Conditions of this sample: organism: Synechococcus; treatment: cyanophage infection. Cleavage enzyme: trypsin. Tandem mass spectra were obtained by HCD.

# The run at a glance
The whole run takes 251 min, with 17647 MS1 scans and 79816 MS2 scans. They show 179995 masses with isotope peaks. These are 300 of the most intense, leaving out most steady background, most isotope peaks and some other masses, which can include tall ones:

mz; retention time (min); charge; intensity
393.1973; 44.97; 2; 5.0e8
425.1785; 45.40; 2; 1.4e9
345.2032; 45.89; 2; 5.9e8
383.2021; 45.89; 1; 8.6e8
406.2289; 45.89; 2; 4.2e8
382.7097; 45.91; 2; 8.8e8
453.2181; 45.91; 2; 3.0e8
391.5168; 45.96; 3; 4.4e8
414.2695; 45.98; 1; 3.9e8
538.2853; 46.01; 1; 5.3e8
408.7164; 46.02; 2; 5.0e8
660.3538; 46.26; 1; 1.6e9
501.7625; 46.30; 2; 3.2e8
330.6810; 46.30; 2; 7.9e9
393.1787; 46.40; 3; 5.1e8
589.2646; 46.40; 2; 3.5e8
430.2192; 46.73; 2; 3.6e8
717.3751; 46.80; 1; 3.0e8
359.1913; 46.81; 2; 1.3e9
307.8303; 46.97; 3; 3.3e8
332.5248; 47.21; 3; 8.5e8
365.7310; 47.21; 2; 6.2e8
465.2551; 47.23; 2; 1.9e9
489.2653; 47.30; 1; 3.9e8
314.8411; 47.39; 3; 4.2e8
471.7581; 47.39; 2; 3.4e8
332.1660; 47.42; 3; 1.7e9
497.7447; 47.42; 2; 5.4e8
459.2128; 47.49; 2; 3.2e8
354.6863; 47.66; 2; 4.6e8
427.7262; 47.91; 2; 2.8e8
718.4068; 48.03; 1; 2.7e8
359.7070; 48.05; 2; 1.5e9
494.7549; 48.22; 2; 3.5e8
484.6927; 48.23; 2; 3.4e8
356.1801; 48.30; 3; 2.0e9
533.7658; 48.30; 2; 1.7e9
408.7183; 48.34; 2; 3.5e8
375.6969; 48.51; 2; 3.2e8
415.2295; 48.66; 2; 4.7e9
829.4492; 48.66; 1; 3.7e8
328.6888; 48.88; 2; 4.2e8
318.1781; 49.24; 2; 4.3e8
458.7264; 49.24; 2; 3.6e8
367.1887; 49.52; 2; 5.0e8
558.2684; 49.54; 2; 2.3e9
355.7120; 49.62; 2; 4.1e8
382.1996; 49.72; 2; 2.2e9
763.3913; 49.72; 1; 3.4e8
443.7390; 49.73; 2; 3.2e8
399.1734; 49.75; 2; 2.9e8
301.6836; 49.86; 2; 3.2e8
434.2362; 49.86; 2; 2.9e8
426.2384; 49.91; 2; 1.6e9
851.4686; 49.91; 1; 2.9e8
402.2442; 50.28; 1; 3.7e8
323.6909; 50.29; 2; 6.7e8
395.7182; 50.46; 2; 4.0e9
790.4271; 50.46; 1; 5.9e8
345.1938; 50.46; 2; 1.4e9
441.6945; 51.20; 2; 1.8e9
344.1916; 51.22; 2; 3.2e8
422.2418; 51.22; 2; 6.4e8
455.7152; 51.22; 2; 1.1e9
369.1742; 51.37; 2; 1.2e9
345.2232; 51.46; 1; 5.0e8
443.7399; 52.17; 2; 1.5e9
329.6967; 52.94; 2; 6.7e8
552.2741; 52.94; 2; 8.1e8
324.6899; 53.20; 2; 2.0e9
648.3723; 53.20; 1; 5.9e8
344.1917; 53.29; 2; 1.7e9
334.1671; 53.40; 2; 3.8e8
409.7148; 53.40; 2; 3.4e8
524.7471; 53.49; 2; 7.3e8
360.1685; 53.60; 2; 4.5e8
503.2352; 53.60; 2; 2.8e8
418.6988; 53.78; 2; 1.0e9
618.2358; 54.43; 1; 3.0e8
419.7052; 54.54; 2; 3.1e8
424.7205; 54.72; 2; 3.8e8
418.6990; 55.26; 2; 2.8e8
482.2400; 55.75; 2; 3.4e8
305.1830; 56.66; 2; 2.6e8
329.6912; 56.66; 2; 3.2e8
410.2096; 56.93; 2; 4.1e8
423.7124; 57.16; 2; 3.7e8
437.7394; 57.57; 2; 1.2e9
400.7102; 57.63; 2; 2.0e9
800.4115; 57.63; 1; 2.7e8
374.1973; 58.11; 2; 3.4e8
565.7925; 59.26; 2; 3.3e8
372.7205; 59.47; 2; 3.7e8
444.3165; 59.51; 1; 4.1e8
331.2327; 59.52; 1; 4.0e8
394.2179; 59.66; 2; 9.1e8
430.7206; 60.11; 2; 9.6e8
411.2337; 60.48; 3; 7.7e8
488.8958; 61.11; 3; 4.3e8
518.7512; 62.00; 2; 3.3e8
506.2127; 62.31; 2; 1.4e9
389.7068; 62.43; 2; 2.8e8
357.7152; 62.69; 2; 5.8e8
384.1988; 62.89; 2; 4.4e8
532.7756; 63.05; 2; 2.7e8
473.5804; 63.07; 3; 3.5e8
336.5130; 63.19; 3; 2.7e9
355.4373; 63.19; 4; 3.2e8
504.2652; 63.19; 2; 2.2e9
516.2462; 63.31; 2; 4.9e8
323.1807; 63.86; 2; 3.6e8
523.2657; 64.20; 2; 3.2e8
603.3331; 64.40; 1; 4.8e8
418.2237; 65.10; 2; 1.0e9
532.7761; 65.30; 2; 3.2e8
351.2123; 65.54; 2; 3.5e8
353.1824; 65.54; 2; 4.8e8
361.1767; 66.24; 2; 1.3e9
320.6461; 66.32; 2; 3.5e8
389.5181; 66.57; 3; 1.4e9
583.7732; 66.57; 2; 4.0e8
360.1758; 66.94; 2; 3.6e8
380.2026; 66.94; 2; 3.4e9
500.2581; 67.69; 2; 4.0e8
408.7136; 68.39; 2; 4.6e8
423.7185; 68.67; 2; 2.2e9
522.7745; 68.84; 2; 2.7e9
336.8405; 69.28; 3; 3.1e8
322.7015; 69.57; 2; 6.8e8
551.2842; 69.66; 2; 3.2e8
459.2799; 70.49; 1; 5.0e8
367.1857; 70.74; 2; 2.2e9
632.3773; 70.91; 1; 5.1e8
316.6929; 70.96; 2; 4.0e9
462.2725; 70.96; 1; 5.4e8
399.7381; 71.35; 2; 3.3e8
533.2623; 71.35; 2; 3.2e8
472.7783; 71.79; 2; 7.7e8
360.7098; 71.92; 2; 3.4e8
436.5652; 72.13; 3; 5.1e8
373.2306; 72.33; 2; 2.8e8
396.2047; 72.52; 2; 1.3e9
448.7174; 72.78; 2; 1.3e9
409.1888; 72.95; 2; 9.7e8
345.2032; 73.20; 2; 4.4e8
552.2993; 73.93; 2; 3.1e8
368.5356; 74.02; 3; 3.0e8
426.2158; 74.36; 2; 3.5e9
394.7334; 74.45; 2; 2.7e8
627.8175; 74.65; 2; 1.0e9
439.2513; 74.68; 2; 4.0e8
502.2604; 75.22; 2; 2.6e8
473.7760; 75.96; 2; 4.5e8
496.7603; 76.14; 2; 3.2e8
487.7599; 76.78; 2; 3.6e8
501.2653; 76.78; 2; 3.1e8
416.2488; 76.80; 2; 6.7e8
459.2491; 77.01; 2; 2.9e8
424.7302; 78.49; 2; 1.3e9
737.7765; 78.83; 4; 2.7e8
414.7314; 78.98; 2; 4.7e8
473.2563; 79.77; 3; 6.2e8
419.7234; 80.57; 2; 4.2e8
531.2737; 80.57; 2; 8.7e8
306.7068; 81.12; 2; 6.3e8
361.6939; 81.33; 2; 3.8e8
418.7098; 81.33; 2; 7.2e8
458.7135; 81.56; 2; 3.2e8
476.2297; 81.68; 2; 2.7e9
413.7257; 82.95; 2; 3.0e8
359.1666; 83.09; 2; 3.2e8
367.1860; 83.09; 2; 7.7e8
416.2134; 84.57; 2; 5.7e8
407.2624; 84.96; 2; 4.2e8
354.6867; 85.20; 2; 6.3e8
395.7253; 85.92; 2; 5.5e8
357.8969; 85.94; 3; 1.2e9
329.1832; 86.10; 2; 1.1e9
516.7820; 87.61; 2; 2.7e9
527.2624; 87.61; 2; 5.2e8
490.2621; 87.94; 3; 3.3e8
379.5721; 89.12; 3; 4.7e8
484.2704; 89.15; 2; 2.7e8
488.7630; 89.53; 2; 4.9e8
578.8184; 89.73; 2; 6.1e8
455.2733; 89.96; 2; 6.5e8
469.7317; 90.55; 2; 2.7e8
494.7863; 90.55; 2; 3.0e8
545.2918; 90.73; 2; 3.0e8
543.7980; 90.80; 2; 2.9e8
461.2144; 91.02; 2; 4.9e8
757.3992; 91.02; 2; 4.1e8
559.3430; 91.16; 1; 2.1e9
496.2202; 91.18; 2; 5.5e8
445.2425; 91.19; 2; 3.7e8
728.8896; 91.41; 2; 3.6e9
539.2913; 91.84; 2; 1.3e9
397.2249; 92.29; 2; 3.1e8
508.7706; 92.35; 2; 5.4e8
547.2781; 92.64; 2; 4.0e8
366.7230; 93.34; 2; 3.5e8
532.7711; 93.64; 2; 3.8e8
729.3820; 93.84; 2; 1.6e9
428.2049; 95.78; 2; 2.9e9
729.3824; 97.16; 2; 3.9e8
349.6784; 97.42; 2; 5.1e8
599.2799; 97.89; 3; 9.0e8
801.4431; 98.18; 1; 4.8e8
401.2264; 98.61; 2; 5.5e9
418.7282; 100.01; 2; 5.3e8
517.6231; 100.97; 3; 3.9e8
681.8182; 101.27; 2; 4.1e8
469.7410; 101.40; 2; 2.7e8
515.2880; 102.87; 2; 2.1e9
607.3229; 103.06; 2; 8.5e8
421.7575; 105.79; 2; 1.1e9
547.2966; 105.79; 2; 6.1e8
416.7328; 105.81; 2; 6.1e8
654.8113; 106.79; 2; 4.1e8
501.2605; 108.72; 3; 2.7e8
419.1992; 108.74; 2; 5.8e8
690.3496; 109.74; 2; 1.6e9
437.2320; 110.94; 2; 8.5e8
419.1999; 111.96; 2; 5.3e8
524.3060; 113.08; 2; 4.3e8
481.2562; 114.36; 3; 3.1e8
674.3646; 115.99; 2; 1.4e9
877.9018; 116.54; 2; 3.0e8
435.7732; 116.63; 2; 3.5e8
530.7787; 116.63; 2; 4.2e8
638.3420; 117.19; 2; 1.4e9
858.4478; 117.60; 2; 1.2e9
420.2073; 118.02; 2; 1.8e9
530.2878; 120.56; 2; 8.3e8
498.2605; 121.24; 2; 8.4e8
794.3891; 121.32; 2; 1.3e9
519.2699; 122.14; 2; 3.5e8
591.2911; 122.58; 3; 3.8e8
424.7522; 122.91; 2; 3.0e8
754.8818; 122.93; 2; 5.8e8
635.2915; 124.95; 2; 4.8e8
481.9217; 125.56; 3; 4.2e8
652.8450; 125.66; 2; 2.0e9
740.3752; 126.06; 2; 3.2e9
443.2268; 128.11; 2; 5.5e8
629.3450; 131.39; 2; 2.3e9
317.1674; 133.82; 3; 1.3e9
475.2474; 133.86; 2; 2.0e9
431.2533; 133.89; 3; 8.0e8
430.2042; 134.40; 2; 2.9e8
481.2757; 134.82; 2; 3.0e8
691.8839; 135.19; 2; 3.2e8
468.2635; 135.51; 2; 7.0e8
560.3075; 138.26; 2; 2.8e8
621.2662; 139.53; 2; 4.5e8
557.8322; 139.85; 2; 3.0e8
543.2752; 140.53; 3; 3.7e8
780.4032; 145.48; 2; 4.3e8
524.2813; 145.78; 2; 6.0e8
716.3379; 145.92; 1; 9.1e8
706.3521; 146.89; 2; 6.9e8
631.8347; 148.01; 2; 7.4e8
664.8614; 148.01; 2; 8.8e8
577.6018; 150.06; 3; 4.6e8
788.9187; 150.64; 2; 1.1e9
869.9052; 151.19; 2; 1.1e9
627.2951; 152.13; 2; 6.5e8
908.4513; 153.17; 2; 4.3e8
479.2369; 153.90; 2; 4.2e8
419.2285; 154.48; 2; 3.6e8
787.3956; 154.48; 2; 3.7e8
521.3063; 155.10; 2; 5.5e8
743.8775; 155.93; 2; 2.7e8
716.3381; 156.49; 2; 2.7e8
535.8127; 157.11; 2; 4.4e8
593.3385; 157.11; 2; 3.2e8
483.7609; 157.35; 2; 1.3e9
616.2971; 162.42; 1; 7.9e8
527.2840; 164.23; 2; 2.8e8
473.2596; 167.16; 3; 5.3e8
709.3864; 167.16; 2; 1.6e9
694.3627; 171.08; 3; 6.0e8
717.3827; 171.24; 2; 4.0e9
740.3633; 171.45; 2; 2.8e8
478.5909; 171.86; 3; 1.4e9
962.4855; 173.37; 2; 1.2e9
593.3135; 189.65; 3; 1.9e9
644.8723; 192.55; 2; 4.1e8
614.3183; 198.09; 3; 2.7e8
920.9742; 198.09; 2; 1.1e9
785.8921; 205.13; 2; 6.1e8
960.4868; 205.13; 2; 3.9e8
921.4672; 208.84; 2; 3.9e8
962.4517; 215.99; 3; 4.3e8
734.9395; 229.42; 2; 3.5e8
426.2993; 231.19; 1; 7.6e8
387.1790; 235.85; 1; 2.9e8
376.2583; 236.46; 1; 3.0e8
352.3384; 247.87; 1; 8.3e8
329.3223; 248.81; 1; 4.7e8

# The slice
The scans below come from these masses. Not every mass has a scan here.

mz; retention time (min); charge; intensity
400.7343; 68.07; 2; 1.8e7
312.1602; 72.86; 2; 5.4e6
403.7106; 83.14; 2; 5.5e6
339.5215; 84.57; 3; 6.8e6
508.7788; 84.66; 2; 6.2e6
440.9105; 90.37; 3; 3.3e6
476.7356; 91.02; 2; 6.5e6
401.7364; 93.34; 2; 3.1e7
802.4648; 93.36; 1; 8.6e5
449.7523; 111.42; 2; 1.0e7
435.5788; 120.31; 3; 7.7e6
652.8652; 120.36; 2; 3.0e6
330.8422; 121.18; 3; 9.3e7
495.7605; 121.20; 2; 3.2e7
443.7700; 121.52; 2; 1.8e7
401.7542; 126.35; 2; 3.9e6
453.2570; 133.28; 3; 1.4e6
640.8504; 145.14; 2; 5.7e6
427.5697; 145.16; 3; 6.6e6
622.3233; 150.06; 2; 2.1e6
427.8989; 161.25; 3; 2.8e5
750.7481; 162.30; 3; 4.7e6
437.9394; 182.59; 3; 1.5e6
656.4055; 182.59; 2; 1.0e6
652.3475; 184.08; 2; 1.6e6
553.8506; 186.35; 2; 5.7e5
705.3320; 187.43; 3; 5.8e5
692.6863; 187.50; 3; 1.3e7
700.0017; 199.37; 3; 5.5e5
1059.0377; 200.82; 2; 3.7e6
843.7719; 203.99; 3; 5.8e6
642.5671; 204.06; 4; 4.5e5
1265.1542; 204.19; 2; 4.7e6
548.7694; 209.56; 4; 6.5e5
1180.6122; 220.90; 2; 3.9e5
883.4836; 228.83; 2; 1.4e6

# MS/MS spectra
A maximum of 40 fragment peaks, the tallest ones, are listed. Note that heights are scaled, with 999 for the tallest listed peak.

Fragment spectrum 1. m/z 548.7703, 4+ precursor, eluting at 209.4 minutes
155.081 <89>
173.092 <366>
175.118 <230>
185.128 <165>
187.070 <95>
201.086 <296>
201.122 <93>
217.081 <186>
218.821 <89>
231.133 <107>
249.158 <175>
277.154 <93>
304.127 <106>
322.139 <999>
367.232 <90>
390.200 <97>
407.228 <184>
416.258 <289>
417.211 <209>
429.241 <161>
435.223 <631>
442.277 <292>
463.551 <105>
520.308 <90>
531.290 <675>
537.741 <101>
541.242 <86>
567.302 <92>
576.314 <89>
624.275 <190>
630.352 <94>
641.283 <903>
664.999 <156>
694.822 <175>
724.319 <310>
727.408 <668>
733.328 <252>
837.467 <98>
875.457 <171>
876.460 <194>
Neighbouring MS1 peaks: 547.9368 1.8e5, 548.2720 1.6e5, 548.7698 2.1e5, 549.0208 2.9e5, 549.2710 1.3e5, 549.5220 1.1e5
Top candidate: AEYLVDLPDINPSPVDLQR with a potassium ion in place of a proton (+37.956 Da) (unlocalised)
Estimated confidence: low, 40%
Could also be: something else, low, 60%
Matched peaks:
  173.092 a2
  175.118 y1
  201.086 b2
  416.258 y3
  531.290 y4
  630.352 y5
  694.822 y12^2
  727.408 y6

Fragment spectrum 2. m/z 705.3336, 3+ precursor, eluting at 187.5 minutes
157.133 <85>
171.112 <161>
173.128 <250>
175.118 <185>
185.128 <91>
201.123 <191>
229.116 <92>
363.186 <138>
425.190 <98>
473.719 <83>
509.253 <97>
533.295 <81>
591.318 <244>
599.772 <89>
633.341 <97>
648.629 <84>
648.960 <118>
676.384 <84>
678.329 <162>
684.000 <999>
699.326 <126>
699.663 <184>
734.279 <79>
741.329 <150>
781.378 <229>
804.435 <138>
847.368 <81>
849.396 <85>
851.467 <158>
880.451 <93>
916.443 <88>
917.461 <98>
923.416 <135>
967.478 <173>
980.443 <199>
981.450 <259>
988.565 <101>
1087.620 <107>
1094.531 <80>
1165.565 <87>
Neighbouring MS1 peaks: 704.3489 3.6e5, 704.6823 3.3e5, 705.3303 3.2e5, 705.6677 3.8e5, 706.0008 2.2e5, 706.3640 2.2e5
Top candidate: GIVNNLAEPVFSSDTPM[+15.9949]IR with a calcium ion in place of two protons (+37.947 Da) (unlocalised)
Estimated confidence: very low, 35%
Could also be: something else, medium, 65%
Matched peaks:
  171.112 b2
  175.118 y1
  633.341 y5
  648.629 y17^3
  648.960 y17^3 M+1
  684.000 precursor-64^3
  699.326 precursor-18^3
  699.663 precursor-17^3

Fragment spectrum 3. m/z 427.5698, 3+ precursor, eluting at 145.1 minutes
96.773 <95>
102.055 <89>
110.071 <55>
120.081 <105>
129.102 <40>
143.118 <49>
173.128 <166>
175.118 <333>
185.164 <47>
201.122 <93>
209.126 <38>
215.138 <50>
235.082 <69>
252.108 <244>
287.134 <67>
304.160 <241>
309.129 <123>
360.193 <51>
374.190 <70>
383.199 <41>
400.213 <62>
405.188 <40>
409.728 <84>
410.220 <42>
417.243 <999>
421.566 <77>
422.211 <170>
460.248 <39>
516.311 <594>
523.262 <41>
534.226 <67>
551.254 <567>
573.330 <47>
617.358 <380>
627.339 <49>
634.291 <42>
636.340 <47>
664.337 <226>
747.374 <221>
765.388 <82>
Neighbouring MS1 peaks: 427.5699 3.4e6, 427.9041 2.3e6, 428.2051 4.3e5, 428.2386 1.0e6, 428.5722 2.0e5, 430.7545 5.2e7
Top candidate: NHGLELTVLER
Estimated confidence: high, 99%
Matched peaks:
  102.055 Imm-E
  110.071 Imm-H
  173.128 int(TV-28)
  175.118 y1
  201.122 int(TV)
  209.126 y3^2
  215.138 int(LT)
  235.082 b2-17
  252.108 b2
  287.134 y2-17
  304.160 y2
  309.129 b3
  374.190 b7-18^2
  383.199 b7^2
  400.213 y3-17
  405.188 b4-17
  417.243 y3
  421.566 precursor-18^3
  422.211 b4
  516.311 y4
  523.262 a5
  534.226 b5-17
  551.254 b5
  617.358 y5
  636.340 a6
  664.337 b6
  747.374 b7-18
  765.388 b7

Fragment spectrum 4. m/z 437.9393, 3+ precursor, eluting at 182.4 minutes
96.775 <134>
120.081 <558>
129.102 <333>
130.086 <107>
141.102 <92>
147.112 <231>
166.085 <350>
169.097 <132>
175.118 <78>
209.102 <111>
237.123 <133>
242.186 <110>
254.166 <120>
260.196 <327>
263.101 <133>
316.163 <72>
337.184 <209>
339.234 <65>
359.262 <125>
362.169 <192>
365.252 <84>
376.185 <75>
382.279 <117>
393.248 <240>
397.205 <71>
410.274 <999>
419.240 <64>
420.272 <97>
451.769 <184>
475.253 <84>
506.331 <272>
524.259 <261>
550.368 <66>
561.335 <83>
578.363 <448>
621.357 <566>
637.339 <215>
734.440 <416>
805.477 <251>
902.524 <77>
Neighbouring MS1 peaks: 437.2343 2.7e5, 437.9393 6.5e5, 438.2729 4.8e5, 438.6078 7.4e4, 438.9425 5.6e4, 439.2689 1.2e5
Top candidate: KLPAPALDFVLK
Estimated confidence: high, 99%
Matched peaks:
  120.081 Imm-F
  129.102 y1-18
  130.086 y1-17
  141.102 int(PA-28)
  147.112 y1
  169.097 int(PA)
  242.186 b2
  254.166 b5^2
  260.196 y2
  263.101 int(DF)
  337.184 int(PAPA)
  339.234 b3
  359.262 y3
  362.169 int(DFV)
  376.185 int(LDF)
  382.279 a4
  393.248 b4-17
  397.205 int(PALD)
  410.274 b4
  451.769 y8^2
  475.253 int(LDFV)
  506.331 y4
  550.368 a6
  561.335 b6-17
  578.363 b6
  621.357 y5
  734.440 y6
  805.477 y7
  902.524 y8

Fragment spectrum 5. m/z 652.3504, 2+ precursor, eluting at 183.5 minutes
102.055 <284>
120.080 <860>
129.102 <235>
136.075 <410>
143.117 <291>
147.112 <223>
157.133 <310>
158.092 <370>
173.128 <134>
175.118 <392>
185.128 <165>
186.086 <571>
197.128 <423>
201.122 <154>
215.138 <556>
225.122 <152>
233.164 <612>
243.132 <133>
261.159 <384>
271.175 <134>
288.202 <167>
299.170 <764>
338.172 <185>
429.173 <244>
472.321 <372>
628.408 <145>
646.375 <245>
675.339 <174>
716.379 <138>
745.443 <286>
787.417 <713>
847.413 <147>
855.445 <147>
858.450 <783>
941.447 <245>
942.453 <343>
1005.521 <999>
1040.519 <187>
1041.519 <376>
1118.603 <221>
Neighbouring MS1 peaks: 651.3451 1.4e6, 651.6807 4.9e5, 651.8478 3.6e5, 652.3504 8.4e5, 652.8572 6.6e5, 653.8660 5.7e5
Top candidate: NALFAGQWQLR
Estimated confidence: high, 99%
Matched peaks:
  120.080 Imm-F
  157.133 int(AL-28)
  158.092 a2
  175.118 y1
  185.128 int(AL)
  186.086 b2
  233.164 int(LF-28)
  261.159 int(LF)
  271.175 a3
  288.202 y2
  299.170 b3
  787.417 y6
  858.450 y7
  1005.521 y8
  1118.603 y9

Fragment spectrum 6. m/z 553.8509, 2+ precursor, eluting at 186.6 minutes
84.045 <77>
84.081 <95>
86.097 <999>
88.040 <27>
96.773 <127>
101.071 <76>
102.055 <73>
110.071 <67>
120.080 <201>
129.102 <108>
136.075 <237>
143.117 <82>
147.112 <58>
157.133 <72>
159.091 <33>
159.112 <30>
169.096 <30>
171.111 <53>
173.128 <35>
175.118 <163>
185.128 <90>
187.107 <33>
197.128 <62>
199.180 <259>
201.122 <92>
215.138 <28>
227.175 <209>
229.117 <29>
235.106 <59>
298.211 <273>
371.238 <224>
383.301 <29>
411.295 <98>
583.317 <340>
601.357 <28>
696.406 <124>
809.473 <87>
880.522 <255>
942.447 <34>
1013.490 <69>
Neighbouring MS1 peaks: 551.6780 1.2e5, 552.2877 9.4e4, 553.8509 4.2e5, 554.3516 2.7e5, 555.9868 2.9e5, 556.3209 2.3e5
Top candidate: LLALLPDPVR
Estimated confidence: high, 99%
Matched peaks:
  86.097 Imm-L/I
  88.040 Imm-D
  157.133 int(LA-28)
  175.118 y1
  185.128 int(LA)
  197.128 int(PV)
  199.180 a2
  227.175 b2
  298.211 b3
  371.238 y3
  383.301 a4
  411.295 b4
  583.317 y5
  696.406 y6
  809.473 y7
  880.522 y8

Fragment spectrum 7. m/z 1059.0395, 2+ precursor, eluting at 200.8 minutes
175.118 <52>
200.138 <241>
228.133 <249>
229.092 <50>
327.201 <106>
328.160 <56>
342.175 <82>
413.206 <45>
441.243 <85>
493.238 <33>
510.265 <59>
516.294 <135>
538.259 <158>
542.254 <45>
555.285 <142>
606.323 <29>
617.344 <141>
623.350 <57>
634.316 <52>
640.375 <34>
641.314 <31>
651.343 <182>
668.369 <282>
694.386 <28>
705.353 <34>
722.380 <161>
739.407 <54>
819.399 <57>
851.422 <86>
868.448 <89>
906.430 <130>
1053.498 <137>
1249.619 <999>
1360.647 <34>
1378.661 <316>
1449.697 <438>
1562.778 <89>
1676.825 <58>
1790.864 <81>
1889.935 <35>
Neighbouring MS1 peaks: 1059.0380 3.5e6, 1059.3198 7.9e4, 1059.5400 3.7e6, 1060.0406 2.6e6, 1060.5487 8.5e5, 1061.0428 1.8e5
Top candidate: [+57.0215]-GIVNNLAEPVFSSDTPMIR
Estimated confidence: very low, 30%
Could also be: something else, medium, 70%
Matched peaks:
  175.118 y1
  200.138 a2
  228.133 b2
  229.092 int(NN)
  327.201 b3
  328.160 int(VNN)
  342.175 int(NNL)
  441.243 b4
  516.294 y4
  538.259 b5-17
  555.285 b5
  617.344 y5
  640.375 a6
  651.343 b6-17
  668.369 b6
  722.380 b7-17
  739.407 b7
  819.399 y7
  851.422 b8-17
  868.448 b8
  906.430 y8
  1053.498 y9
  1249.619 y11
  1360.647 y12-18
  1378.661 y12
  1449.697 y13
  1562.778 y14
  1676.825 y15
  1790.864 y16
  1889.935 y17

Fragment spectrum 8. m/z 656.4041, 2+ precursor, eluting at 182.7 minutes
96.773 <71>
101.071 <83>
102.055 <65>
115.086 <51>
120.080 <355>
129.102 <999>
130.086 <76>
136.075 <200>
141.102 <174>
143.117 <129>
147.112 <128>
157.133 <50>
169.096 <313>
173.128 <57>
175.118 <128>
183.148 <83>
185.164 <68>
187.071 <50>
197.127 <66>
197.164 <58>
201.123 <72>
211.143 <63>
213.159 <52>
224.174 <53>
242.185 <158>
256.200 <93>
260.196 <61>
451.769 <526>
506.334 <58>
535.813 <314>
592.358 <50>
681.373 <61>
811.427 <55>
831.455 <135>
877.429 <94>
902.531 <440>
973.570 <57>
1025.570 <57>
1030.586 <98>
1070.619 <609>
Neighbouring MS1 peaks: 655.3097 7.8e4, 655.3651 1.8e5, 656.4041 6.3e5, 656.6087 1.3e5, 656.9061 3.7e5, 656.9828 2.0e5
Same neutral mass as scan 4, at another charge and at about the same time. Recurring here: scan 4's b2, y1, y2, y4, y8 and y8^2.
Top candidate: KLPAPALDFVLK
Estimated confidence: high, 99%
Matched peaks:
  120.080 Imm-F
  129.102 y1-18
  130.086 y1-17
  141.102 int(PA-28)
  147.112 y1
  169.096 int(PA)
  183.148 int(LP-28)
  185.164 int(VL-28)
  211.143 int(LP)
  213.159 int(VL)
  224.174 b2-18
  242.185 b2
  260.196 y2
  451.769 y8^2
  506.334 y4
  535.813 y10^2
  592.358 y11^2
  902.531 y8
  973.570 y9
  1070.619 y10

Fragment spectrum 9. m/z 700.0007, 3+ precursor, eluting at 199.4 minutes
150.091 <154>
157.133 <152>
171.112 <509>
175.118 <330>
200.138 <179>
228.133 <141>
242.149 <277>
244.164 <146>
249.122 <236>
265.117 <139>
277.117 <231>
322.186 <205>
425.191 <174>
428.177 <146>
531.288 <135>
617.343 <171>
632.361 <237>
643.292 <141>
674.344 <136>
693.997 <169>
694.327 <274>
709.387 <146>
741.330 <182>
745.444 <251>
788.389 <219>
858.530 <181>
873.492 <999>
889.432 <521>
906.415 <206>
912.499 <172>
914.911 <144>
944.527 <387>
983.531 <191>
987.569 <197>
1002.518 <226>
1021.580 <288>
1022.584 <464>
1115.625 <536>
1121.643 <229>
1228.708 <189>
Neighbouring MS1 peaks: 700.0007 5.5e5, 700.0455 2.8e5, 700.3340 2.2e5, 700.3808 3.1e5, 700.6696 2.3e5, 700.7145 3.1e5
Top candidate: not identified

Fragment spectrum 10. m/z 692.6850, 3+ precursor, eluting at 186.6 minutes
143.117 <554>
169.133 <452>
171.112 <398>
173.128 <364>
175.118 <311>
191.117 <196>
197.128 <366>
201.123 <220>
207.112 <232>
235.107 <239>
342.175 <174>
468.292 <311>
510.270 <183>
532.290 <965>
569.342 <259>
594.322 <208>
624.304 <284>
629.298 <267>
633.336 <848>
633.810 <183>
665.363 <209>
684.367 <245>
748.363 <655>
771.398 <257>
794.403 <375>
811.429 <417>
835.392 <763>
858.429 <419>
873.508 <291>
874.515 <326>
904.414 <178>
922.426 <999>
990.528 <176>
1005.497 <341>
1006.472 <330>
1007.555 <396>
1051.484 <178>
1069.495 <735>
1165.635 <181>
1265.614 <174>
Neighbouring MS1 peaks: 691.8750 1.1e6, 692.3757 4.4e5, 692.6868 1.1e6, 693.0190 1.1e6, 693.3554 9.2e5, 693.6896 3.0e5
Top candidate: GIVNNLAEPVFSSDTPM[+15.9949]IR
Estimated confidence: high, 99%
Matched peaks:
  143.117 a2
  169.133 int(PV-28)
  171.112 b2
  175.118 y1
  197.128 int(PV)
  207.112 int(FS-28)
  235.107 int(FS)
  342.175 int(NNL)
  468.292 y4-64
  532.290 y4
  569.342 y5-64
  594.322 b6-17
  624.304 y11-18^2
  633.336 y5
  665.363 b7-17
  684.367 y6-64
  748.363 y6
  771.398 y7-64
  794.403 b8-17
  811.429 b8
  835.392 y7
  858.429 y8-64
  904.414 y8-18
  922.426 y8
  990.528 b10-17
  1005.497 y9-64
  1007.555 b10
  1051.484 y9-18
  1069.495 y9
  1265.614 y11

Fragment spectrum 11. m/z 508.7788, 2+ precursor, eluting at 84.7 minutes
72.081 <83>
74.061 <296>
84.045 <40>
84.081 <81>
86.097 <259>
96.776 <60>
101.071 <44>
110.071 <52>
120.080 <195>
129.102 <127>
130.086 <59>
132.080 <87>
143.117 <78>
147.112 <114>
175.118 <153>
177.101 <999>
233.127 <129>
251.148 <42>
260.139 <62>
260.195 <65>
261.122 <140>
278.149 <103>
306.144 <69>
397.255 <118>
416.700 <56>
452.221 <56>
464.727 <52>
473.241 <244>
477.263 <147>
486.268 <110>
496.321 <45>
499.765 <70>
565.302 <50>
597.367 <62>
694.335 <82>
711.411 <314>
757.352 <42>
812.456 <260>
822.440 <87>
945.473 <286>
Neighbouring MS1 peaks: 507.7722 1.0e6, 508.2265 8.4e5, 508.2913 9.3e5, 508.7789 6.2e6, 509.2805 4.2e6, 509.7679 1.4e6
Top candidate: [+57.0215]-FTNTVHIK
Estimated confidence: fairly high, 85%
Could also be: something else, very low, 15%
Matched peaks:
  72.081 Imm-V
  74.061 Imm-T
  84.081 Imm-K-17
  86.097 Imm-L/I
  110.071 Imm-H
  120.080 Imm-F
  129.102 y1-18
  130.086 y1-17
  147.112 y1
  177.101 a1
  251.148 int(HI)
  260.195 y2
  278.149 a2
  306.144 b2
  397.255 y3
  452.221 int(NTVH)
  496.321 y4
  597.367 y5
  711.411 y6
  757.352 b6
  812.456 y7

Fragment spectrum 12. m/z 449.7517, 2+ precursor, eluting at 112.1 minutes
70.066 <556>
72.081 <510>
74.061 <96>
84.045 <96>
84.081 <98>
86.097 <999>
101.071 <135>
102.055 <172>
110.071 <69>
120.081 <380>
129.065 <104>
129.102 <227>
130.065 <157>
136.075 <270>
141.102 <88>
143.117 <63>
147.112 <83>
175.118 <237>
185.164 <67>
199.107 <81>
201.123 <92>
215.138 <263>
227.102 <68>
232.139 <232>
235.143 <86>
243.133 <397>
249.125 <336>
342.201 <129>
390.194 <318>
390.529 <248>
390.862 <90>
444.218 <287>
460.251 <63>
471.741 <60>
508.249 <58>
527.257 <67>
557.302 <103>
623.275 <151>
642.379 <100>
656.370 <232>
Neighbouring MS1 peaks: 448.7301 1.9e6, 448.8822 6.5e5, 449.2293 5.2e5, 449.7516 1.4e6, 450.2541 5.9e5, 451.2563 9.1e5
Top candidate: LEVIPDGR
Estimated confidence: high, 99%
Matched peaks:
  70.066 Imm-P
  72.081 Imm-V
  84.045 Imm-E-18
  86.097 Imm-L/I
  102.055 Imm-E
  175.118 y1
  215.138 a2
  232.139 y2
  243.133 b2
  342.201 b3
  444.218 y4
  557.302 y5
  656.370 y6

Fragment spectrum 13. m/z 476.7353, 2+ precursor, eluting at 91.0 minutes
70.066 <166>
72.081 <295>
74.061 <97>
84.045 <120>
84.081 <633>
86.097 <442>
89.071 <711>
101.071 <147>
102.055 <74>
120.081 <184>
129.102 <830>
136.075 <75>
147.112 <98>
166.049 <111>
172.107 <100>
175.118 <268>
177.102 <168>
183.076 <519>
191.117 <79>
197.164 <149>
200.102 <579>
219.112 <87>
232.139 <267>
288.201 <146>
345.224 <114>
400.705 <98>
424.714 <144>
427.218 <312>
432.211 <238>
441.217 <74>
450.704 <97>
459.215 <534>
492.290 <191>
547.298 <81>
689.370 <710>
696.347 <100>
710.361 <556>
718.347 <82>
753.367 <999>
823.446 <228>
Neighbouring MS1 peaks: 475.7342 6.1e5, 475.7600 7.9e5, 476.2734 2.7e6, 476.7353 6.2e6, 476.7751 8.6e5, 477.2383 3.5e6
Top candidate: AQGGM[+15.9949]FLGR
Estimated confidence: high, 99%
Matched peaks:
  84.045 Imm-Q-17
  86.097 Imm-L/I
  101.071 Imm-Q
  120.081 Imm-F
  172.107 a2
  175.118 y1
  183.076 b2-17
  200.102 b2
  232.139 y2
  345.224 y3
  441.217 y8^2
  492.290 y4
  689.370 y7-64
  696.347 y6
  753.367 y7

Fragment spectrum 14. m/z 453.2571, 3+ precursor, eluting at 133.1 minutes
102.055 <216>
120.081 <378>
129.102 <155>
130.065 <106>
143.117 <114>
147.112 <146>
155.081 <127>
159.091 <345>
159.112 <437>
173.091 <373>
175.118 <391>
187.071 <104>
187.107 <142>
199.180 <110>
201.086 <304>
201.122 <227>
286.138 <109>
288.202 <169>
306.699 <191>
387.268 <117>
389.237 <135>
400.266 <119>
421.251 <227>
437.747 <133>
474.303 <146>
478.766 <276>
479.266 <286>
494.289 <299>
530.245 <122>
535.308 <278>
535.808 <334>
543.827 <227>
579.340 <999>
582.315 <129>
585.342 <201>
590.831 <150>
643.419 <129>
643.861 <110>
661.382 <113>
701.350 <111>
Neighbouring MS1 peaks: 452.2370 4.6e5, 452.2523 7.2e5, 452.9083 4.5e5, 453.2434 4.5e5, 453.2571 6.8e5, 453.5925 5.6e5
Top candidate: AEAVIFDRPAIR
Estimated confidence: high, 99%
Matched peaks:
  102.055 Imm-E
  120.081 Imm-F
  173.091 a2
  175.118 y1
  201.086 b2
  288.202 y2
  306.699 y5^2
  437.747 y7^2
  494.289 y8^2
  535.308 y9-17^2
  535.808 y9-17^2 M+1
  543.827 y9^2
  579.340 y10^2
  643.861 y11^2

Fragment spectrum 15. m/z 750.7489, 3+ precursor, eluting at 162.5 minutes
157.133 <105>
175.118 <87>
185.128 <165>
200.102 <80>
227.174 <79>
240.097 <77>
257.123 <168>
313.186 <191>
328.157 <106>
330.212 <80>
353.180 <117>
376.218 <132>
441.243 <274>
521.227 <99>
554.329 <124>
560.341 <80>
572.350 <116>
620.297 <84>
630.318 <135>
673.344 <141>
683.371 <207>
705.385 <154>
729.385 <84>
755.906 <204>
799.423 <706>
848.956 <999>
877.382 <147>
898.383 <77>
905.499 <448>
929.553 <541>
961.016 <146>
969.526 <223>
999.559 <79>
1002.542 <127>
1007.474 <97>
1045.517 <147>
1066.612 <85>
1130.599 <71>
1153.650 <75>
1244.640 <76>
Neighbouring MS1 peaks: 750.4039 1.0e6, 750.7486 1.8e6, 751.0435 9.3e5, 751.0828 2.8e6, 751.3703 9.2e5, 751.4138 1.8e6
Top candidate: IAQQIVSTGQASHPFIGVQLR
Estimated confidence: high, 99%
Matched peaks:
  157.133 a2
  175.118 y1
  185.128 b2
  200.102 int(AQ)
  257.123 int(QQ)
  313.186 b3
  441.243 b4
  554.329 b5
  572.350 y5
  705.385 y13^2
  755.906 y14^2
  799.423 y15^2
  848.956 y16^2
  905.499 y17^2
  929.553 y8
  961.016 y18-17^2
  969.526 y18^2
  1066.612 y9
  1153.650 y10

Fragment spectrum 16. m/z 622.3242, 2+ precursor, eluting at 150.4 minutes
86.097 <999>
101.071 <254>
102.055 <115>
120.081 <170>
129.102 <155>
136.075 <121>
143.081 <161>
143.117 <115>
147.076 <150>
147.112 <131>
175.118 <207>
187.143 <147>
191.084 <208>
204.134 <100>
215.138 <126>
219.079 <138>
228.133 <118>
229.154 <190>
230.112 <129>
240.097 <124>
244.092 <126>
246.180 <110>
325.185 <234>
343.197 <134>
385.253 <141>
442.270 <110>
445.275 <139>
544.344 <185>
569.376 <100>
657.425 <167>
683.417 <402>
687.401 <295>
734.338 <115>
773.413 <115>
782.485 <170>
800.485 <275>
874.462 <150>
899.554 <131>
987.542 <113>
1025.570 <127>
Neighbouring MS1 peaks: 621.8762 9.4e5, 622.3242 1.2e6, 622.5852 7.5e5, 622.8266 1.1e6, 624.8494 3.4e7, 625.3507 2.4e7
Top candidate: SMDQVNALRPL
Estimated confidence: high, 99%
Matched peaks:
  86.097 Imm-L/I
  101.071 Imm-Q
  191.084 a2
  219.079 b2
  229.154 y2
  385.253 y3
  569.376 y5
  683.417 y6
  782.485 y7
  1025.570 y9

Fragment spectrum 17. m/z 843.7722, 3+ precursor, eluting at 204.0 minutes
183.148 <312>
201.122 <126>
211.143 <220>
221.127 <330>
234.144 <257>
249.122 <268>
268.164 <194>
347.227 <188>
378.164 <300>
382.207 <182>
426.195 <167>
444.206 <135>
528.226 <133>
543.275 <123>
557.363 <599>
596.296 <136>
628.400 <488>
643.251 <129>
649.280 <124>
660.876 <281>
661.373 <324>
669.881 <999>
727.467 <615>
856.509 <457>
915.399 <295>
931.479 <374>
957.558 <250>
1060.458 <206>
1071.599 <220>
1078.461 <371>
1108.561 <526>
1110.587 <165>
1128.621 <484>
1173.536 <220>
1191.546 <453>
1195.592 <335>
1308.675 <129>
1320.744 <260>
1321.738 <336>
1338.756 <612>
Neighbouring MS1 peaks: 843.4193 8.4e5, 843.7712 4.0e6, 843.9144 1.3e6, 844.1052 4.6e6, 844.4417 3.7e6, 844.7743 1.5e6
Top candidate: SLGGEVAGEDYLPLGNTEVAPIISK
Estimated confidence: high, 99%
Matched peaks:
  183.148 int(LP-28)
  201.122 b2
  211.143 int(LP)
  234.144 y2
  268.164 int(PLG)
  347.227 y3
  382.207 int(PLGN)
  426.195 b5-18
  444.206 b5
  543.275 b6
  557.363 y5
  596.296 b7-18
  628.400 y6
  660.876 y13-18^2
  661.373 y13-17^2
  669.881 y13^2
  727.467 y7
  856.509 y8
  915.399 b10
  957.558 y9
  1060.458 b11-18
  1071.599 y10
  1078.461 b11
  1128.621 y11
  1173.536 b12-18
  1191.546 b12
  1320.744 y13-18
  1321.738 y13-17
  1338.756 y13

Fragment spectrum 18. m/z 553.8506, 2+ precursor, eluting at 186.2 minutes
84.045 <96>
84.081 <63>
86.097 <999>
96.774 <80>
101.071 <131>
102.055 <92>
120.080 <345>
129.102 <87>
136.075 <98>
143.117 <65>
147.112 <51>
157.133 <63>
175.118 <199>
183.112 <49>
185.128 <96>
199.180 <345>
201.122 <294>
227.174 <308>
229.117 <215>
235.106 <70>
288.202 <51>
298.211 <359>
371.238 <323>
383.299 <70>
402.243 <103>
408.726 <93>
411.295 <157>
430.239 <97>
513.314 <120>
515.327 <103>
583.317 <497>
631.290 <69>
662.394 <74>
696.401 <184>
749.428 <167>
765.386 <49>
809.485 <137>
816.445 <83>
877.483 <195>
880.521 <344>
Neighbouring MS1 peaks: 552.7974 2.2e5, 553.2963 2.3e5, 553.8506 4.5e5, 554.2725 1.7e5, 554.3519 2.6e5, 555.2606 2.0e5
The same precursor as scan 6 and at about the same time. Recurring here: that scan's b3, b4, y1, y3, y5, y6, y7 and y8.
Top candidate: LLALLPDPVR
Estimated confidence: high, 99%
Matched peaks:
  86.097 Imm-L/I
  157.133 int(LA-28)
  175.118 y1
  185.128 int(LA)
  199.180 a2
  227.174 b2
  298.211 b3
  371.238 y3
  383.299 a4
  411.295 b4
  583.317 y5
  696.401 y6
  809.485 y7
  880.521 y8

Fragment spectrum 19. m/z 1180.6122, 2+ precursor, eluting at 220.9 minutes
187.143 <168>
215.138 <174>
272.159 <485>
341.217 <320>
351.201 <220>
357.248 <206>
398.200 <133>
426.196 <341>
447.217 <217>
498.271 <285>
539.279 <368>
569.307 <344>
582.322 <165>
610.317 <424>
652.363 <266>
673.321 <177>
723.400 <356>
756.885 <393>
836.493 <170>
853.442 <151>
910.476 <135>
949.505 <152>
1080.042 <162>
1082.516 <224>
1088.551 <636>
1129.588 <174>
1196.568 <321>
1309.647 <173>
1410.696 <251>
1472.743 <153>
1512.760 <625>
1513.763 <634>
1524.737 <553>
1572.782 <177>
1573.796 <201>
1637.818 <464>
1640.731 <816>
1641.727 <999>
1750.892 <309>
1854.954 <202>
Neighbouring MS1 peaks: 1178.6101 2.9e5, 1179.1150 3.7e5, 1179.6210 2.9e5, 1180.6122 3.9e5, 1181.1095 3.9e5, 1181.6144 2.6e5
Top candidate: not identified

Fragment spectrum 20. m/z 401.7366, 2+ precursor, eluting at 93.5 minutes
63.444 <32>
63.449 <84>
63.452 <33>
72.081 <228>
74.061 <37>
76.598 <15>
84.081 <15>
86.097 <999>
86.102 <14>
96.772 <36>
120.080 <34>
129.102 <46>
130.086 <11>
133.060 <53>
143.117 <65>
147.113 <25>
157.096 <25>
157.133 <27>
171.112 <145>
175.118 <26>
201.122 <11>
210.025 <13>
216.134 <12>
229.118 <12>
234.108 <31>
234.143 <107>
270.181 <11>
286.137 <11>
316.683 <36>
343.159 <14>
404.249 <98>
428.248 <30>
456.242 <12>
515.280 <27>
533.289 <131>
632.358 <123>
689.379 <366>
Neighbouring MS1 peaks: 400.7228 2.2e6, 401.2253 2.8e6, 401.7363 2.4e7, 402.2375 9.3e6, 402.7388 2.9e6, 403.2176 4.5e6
Top candidate: LGVEGISK
Estimated confidence: high, 99%
Matched peaks:
  72.081 Imm-V
  84.081 Imm-K-17
  86.097 Imm-L/I
  129.102 y1-18
  130.086 y1-17
  143.117 a2
  147.113 y1
  157.096 int(GV)
  171.112 b2
  201.122 int(IS)
  216.134 y2-18
  229.118 int(VE)
  234.143 y2
  270.181 b3
  286.137 int(GVE)
  316.683 y6^2
  343.159 int(GVEG)
  404.249 y4
  428.248 a5
  456.242 b5
  515.280 y5-18
  533.289 y5
  632.358 y6
  689.379 y7

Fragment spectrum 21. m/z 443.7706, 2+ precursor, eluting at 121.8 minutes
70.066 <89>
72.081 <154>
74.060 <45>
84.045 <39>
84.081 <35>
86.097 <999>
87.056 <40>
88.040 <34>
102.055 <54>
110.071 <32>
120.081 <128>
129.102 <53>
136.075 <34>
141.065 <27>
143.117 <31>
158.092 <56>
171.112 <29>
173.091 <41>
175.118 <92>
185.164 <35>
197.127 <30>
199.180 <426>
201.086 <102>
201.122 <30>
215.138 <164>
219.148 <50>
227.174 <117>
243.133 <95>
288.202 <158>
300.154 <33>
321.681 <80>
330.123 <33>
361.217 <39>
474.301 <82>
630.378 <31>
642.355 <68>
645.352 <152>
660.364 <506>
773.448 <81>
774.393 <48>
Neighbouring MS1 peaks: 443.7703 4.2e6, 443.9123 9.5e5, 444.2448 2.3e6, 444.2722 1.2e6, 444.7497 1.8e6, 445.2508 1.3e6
Top candidate: LLGEIVSR
Estimated confidence: high, 99%
Matched peaks:
  72.081 Imm-V
  84.045 Imm-E-18
  86.097 Imm-L/I
  102.055 Imm-E
  143.117 int(LG-28)
  158.092 y1-17
  171.112 int(LG)
  175.118 y1
  199.180 a2
  215.138 int(EI-28)
  227.174 b2
  243.133 int(EI)
  300.154 int(LGE)
  321.681 y6-18^2
  361.217 y3
  474.301 y4
  642.355 y6-18
  660.364 y6
  773.448 y7

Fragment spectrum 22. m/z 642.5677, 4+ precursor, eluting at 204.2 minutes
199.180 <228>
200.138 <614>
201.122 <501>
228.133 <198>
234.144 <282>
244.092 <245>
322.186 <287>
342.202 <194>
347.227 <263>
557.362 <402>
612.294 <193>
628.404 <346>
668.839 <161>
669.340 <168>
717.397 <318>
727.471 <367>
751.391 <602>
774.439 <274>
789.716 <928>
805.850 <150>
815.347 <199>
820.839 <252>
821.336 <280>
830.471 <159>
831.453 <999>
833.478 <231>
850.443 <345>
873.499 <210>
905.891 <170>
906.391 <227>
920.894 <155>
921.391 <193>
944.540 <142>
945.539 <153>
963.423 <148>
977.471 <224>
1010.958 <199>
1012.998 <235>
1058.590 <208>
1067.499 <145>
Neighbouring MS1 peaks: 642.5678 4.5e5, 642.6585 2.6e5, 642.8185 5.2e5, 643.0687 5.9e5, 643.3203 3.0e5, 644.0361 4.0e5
Top candidate: SLGGEVAGEDYLPLGNTEVAPIISK with a calcium ion in place of two protons (+37.947 Da) (unlocalised)
Estimated confidence: low, 40%
Could also be: something else, low, 60%
Matched peaks:
  201.122 b2
  228.133 int(LGG)
  234.144 y2
  244.092 int(GGE)
  347.227 y3
  557.362 y5
  612.294 int(PLGNTE)
  628.404 y6
  727.471 y7
  977.471 y18^2
  1012.998 y19^2

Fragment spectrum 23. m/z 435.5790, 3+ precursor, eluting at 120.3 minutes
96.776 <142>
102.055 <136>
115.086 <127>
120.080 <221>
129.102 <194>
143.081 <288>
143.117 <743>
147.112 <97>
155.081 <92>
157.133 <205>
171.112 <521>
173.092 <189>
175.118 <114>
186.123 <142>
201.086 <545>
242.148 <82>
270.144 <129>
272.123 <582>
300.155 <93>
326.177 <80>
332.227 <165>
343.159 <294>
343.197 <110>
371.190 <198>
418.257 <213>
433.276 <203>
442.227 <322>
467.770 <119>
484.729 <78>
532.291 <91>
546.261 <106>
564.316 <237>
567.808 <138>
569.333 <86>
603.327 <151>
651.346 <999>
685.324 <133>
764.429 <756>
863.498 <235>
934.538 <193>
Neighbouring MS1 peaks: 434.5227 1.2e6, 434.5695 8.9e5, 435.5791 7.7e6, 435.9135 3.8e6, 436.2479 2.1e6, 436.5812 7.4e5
Top candidate: VAAEAVLSMTK[+57.0215]K
Estimated confidence: fairly high, 90%
Matched peaks:
  102.055 Imm-E
  115.086 int(AA-28)
  129.102 y1-18
  143.081 int(AA)
  143.117 a2
  147.112 y1
  171.112 b2
  173.092 int(AE-28)
  201.086 int(AE)
  242.148 b3
  272.123 int(AAE)
  300.155 int(EAV)
  326.177 y5^2
  332.227 y2
  343.159 int(AAEA)
  343.197 a4
  371.190 b4
  433.276 y3
  442.227 b5
  467.770 y8^2
  532.291 y9^2
  564.316 y4
  567.808 y10^2
  603.327 y11^2
  651.346 y5
  764.429 y6
  863.498 y7
  934.538 y8

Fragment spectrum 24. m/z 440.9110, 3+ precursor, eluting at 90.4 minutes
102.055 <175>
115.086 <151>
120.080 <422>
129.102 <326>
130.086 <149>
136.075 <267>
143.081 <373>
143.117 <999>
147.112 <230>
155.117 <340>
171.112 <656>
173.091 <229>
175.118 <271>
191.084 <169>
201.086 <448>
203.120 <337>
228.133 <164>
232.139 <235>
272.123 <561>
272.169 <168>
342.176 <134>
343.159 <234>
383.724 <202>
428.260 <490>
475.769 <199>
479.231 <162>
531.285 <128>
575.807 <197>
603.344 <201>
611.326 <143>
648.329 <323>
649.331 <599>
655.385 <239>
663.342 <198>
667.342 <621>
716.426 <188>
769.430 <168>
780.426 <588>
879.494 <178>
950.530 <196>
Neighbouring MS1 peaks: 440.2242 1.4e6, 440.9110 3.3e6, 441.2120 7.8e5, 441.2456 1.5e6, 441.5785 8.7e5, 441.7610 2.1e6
Against scan 23, the neutral mass is about 16.00 Da heavier. Shared peaks include scan 23's b2 and y1. Moved by the same mass, divided by the ion's charge: that scan's y5 to 667.342, y6 to 780.426, y7 to 879.494, y8 to 950.530, y8^2 to 475.769.
Top candidate: VAAEAVLSM[+15.9949]TK[+57.0215]K
Estimated confidence: medium, 70%
Could also be: something else, very low, 30%
Matched peaks:
  102.055 Imm-E
  115.086 int(AA-28)
  129.102 y1-18
  130.086 y1-17
  143.081 int(AA)
  143.117 a2
  147.112 y1
  171.112 b2
  173.091 int(AE-28)
  201.086 int(AE)
  272.123 int(AAE)
  343.159 int(AAEA)
  475.769 y8^2
  531.285 y9-18^2
  575.807 y10^2
  603.344 y5-64
  611.326 y11^2
  649.331 y5-18
  667.342 y5
  716.426 y6-64
  780.426 y6
  879.494 y7
  950.530 y8

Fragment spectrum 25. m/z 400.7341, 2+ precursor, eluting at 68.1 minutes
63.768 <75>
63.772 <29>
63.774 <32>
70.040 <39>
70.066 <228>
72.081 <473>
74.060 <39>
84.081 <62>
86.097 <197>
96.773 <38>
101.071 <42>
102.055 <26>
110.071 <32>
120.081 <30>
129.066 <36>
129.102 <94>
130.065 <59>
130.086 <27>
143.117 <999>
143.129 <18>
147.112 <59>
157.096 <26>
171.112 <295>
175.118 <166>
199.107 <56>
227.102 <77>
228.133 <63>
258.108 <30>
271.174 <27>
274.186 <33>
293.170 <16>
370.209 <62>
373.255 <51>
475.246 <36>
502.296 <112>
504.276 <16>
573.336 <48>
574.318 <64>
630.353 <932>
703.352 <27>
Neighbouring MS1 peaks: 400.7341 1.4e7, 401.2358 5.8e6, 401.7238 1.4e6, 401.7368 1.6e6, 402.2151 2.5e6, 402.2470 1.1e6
Top candidate: AVGAEVVR
Estimated confidence: high, 99%
Matched peaks:
  72.081 Imm-V
  101.071 int(GA-28)
  102.055 Imm-E
  129.066 int(GA)
  129.102 int(VG-28)
  143.117 a2
  157.096 int(VG)
  171.112 b2
  175.118 y1
  228.133 b3
  258.108 int(GAE)
  274.186 y2
  373.255 y3
  502.296 y4
  573.336 y5
  630.353 y6

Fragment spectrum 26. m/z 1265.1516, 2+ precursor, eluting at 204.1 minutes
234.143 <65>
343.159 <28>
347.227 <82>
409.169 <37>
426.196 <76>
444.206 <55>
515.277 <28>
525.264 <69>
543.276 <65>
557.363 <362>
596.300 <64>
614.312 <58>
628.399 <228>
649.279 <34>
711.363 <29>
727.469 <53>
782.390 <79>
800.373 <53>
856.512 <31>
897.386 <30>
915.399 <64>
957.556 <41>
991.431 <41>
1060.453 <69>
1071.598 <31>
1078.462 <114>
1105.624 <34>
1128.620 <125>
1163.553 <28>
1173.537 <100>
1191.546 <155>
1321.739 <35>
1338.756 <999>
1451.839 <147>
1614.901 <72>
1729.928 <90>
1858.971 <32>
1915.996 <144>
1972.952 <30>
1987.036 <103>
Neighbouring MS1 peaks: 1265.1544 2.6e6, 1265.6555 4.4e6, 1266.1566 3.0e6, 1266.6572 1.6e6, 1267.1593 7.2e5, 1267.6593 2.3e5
Same neutral mass as scan 17, in a different charge state and at about the same time. Shared peaks include scan 17's y5, y6, y7, y8, y9, y10, y11 and y13.
Top candidate: SLGGEVAGEDYLPLGNTEVAPIISK
Estimated confidence: high, 99%
Matched peaks:
  234.143 y2
  343.159 int(GGEV)
  347.227 y3
  426.196 b5-18
  444.206 b5
  515.277 a6
  525.264 b6-18
  543.276 b6
  557.363 y5
  596.300 b7-18
  614.312 b7
  628.399 y6
  727.469 y7
  800.373 b9
  856.512 y8
  897.386 b10-18
  915.399 b10
  957.556 y9
  1060.453 b11-18
  1071.598 y10
  1078.462 b11
  1128.620 y11
  1163.553 a12
  1173.537 b12-18
  1191.546 b12
  1321.739 y13-17
  1338.756 y13
  1451.839 y14
  1614.901 y15
  1729.928 y16
  1858.971 y17
  1915.996 y18
  1972.952 b20
  1987.036 y19

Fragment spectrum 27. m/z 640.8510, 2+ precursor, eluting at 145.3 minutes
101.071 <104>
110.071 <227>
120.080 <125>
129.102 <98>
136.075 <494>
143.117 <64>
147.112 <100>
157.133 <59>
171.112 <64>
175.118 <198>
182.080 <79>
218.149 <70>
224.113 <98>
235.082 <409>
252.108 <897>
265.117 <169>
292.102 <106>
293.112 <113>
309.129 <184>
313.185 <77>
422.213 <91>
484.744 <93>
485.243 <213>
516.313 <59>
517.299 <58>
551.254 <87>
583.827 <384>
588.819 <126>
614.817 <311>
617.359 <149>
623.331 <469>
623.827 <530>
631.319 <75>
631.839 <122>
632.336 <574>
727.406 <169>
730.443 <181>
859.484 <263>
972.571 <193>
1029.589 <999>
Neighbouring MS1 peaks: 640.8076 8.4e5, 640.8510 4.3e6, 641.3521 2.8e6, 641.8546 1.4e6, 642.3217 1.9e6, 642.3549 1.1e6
Same neutral mass as scan 3, in a different charge state and at about the same time. Shared peaks include that scan's b2, b3, b4, b5, y1, y4 and y5.
Top candidate: NHGLELTVLER
Estimated confidence: high, 99%
Matched peaks:
  110.071 Imm-H
  143.117 int(GL-28)
  171.112 int(GL)
  175.118 y1
  224.113 a2
  235.082 b2-17
  252.108 b2
  292.102 b3-17
  309.129 b3
  422.213 b4
  516.313 y4
  551.254 b5
  583.827 y10^2
  617.359 y5
  631.839 precursor-18^2
  632.336 precursor-17^2
  730.443 y6
  859.484 y7
  972.571 y8
  1029.589 y9

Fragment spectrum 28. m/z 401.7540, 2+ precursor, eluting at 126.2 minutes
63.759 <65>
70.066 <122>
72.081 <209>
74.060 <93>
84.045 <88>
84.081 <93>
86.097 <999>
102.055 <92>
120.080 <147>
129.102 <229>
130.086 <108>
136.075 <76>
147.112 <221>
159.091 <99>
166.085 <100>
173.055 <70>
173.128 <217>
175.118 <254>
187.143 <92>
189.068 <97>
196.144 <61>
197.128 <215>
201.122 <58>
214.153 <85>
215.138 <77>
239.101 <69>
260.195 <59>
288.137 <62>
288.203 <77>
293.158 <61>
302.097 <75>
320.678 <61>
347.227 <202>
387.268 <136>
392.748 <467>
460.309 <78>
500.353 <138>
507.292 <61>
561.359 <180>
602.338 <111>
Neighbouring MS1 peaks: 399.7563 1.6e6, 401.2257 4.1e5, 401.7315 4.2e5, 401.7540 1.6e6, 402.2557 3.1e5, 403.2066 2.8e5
Top candidate: QLTLSIK
Estimated confidence: high, 99%
Matched peaks:
  74.060 Imm-T
  84.045 Imm-Q-17
  84.081 Imm-K-17
  86.097 Imm-L/I
  129.102 y1-18
  130.086 y1-17
  147.112 y1
  173.128 int(LS-28)
  187.143 int(LT-28)
  197.128 int(LT-18)
  201.122 int(LS)
  214.153 a2
  215.138 int(LT)
  260.195 y2
  347.227 y3
  392.748 precursor-18^2
  460.309 y4
  561.359 y5

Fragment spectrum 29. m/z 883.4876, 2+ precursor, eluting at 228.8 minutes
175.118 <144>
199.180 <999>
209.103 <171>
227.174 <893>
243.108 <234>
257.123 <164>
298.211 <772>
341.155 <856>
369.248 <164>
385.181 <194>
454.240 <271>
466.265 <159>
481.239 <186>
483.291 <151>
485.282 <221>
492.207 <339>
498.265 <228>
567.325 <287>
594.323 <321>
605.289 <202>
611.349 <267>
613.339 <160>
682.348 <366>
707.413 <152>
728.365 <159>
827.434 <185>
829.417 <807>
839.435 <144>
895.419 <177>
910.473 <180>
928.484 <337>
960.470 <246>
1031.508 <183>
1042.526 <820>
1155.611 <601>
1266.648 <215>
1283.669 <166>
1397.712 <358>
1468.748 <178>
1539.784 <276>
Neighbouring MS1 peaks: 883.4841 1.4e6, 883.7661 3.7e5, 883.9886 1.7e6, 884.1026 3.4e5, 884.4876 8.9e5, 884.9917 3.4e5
Top candidate: LIAANQLNVFDLLHAN
Estimated confidence: high, 99%
Matched peaks:
  199.180 a2
  209.103 int(HA)
  227.174 b2
  243.108 int(NQ)
  257.123 int(AAN)
  298.211 b3
  341.155 y3
  369.248 b4
  385.181 int(AANQ)
  454.240 y4
  466.265 b5-17
  483.291 b5
  567.325 y5
  594.323 b6-17
  611.349 b6
  682.348 y6
  829.417 y7
  910.473 y8-18
  928.484 y8
  1042.526 y9
  1155.611 y10
  1266.648 y11-17
  1283.669 y11
  1397.712 y12
  1468.748 y13
  1539.784 y14

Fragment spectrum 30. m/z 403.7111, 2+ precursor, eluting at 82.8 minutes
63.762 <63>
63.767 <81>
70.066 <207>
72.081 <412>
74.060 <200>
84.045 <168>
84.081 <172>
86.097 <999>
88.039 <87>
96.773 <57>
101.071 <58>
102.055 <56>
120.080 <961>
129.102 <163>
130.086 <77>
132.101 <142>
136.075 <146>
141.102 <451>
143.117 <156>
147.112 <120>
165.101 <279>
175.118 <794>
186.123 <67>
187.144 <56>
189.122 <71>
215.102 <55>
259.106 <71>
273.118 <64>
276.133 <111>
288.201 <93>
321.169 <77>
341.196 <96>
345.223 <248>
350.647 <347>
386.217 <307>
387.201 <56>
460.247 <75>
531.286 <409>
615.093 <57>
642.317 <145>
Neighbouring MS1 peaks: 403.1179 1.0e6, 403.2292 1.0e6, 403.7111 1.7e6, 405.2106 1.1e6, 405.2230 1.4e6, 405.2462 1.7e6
Top candidate: FQADGIR
Estimated confidence: high, 99%
Matched peaks:
  84.045 Imm-Q-17
  86.097 Imm-L/I
  88.039 Imm-D
  101.071 Imm-Q
  120.080 Imm-F
  175.118 y1
  259.106 b2-17
  276.133 b2
  288.201 y2
  321.169 y6-18^2
  345.223 y3
  460.247 y4
  531.286 y5
  642.317 y6-17

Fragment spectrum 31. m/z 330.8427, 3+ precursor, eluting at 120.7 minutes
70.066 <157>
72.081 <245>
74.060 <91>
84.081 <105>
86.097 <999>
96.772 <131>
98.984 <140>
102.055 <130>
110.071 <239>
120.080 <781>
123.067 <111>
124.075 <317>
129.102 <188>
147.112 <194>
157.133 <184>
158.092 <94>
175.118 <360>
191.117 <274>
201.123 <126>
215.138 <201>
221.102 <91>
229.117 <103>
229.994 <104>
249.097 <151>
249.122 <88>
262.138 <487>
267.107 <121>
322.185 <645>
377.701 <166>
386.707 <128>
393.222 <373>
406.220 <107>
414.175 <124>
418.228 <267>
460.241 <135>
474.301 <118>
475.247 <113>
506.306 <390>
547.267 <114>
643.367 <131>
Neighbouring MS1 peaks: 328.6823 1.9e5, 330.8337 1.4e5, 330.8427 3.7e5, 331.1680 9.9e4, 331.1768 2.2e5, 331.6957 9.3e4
Top candidate: AFEHIFAR
Estimated confidence: high, 99%
Matched peaks:
  86.097 Imm-L/I
  102.055 Imm-E
  110.071 Imm-H
  120.080 Imm-F
  158.092 y1-17
  175.118 y1
  191.117 a2
  249.097 int(EH-18)
  267.107 int(EH)
  322.185 y5^2
  377.701 y6-18^2
  386.707 y6^2
  393.222 y3
  414.175 int(FEH)
  460.241 y7^2
  506.306 y4
  643.367 y5

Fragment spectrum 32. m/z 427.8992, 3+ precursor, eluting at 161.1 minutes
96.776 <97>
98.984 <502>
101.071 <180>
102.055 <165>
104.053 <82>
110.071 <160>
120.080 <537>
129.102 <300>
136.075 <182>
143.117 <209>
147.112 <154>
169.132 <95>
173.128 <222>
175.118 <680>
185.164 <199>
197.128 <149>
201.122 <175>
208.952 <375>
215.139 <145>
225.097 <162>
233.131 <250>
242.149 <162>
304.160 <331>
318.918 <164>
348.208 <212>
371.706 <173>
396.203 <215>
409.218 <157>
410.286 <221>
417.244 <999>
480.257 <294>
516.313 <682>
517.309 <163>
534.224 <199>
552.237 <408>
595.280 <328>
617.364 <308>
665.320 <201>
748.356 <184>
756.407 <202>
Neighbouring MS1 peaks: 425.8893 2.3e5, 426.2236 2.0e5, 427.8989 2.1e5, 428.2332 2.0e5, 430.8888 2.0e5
Against scan 3, the neutral mass is about 0.99 Da heavier. The peaks in common include scan 3's y1, y2, y3, y4 and y5. Shifted by that mass: that scan's b5 to 552.237, b6 to 665.320.
Top candidate: N[+0.9840]HGLELTVLER
Estimated confidence: high, 98%
Matched peaks:
  102.055 Imm-E
  110.071 Imm-H
  173.128 int(TV-28)
  175.118 y1
  197.128 int(LT-18)
  201.122 int(TV)
  215.139 int(LT)
  225.097 a2
  304.160 y2
  417.244 y3
  516.313 y4
  534.224 b5-18
  552.237 b5
  617.364 y5
  665.320 b6
  748.356 b7-18

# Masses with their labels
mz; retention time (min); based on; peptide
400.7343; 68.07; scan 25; AVGAEVVR
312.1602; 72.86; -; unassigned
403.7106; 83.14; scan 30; FQADGIR
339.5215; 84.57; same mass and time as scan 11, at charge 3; [+57.0215]-FTNTVHIK
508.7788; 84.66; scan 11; [+57.0215]-FTNTVHIK
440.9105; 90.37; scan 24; VAAEAVLSM[+15.9949]TK[+57.0215]K (uncertain)
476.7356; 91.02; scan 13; AQGGM[+15.9949]FLGR
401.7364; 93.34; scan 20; LGVEGISK
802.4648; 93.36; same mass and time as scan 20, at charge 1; LGVEGISK
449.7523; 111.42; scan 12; LEVIPDGR
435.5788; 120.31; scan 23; VAAEAVLSMTK[+57.0215]K
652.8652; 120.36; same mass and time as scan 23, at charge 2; VAAEAVLSMTK[+57.0215]K
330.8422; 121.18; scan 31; AFEHIFAR
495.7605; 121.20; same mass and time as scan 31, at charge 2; AFEHIFAR
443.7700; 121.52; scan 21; LLGEIVSR
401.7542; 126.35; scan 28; QLTLSIK
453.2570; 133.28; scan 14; AEAVIFDRPAIR
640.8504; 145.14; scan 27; NHGLELTVLER
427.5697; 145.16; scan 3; NHGLELTVLER
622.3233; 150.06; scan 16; SMDQVNALRPL
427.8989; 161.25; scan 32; N[+0.9840]HGLELTVLER
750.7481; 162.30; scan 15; IAQQIVSTGQASHPFIGVQLR
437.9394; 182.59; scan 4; KLPAPALDFVLK
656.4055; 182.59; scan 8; KLPAPALDFVLK
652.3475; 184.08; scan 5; NALFAGQWQLR
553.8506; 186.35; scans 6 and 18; LLALLPDPVR
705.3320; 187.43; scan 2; GIVNNLAEPVFSSDTPM[+15.9949]IR with a calcium ion in place of two protons (+37.947 Da) (unlocalised) (only a guess)
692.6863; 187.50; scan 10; GIVNNLAEPVFSSDTPM[+15.9949]IR
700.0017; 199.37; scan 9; unassigned
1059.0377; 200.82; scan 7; [+57.0215]-GIVNNLAEPVFSSDTPMIR (only a guess)
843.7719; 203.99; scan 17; SLGGEVAGEDYLPLGNTEVAPIISK
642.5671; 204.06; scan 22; SLGGEVAGEDYLPLGNTEVAPIISK plus a calcium ion in place of two protons (+37.947 Da), site not determined (only a guess)
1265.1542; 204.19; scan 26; SLGGEVAGEDYLPLGNTEVAPIISK
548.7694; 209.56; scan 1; AEYLVDLPDINPSPVDLQR with a potassium ion in place of a proton (+37.956 Da); the site is not settled (only a guess)
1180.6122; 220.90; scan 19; unassigned
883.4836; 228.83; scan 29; LIAANQLNVFDLLHAN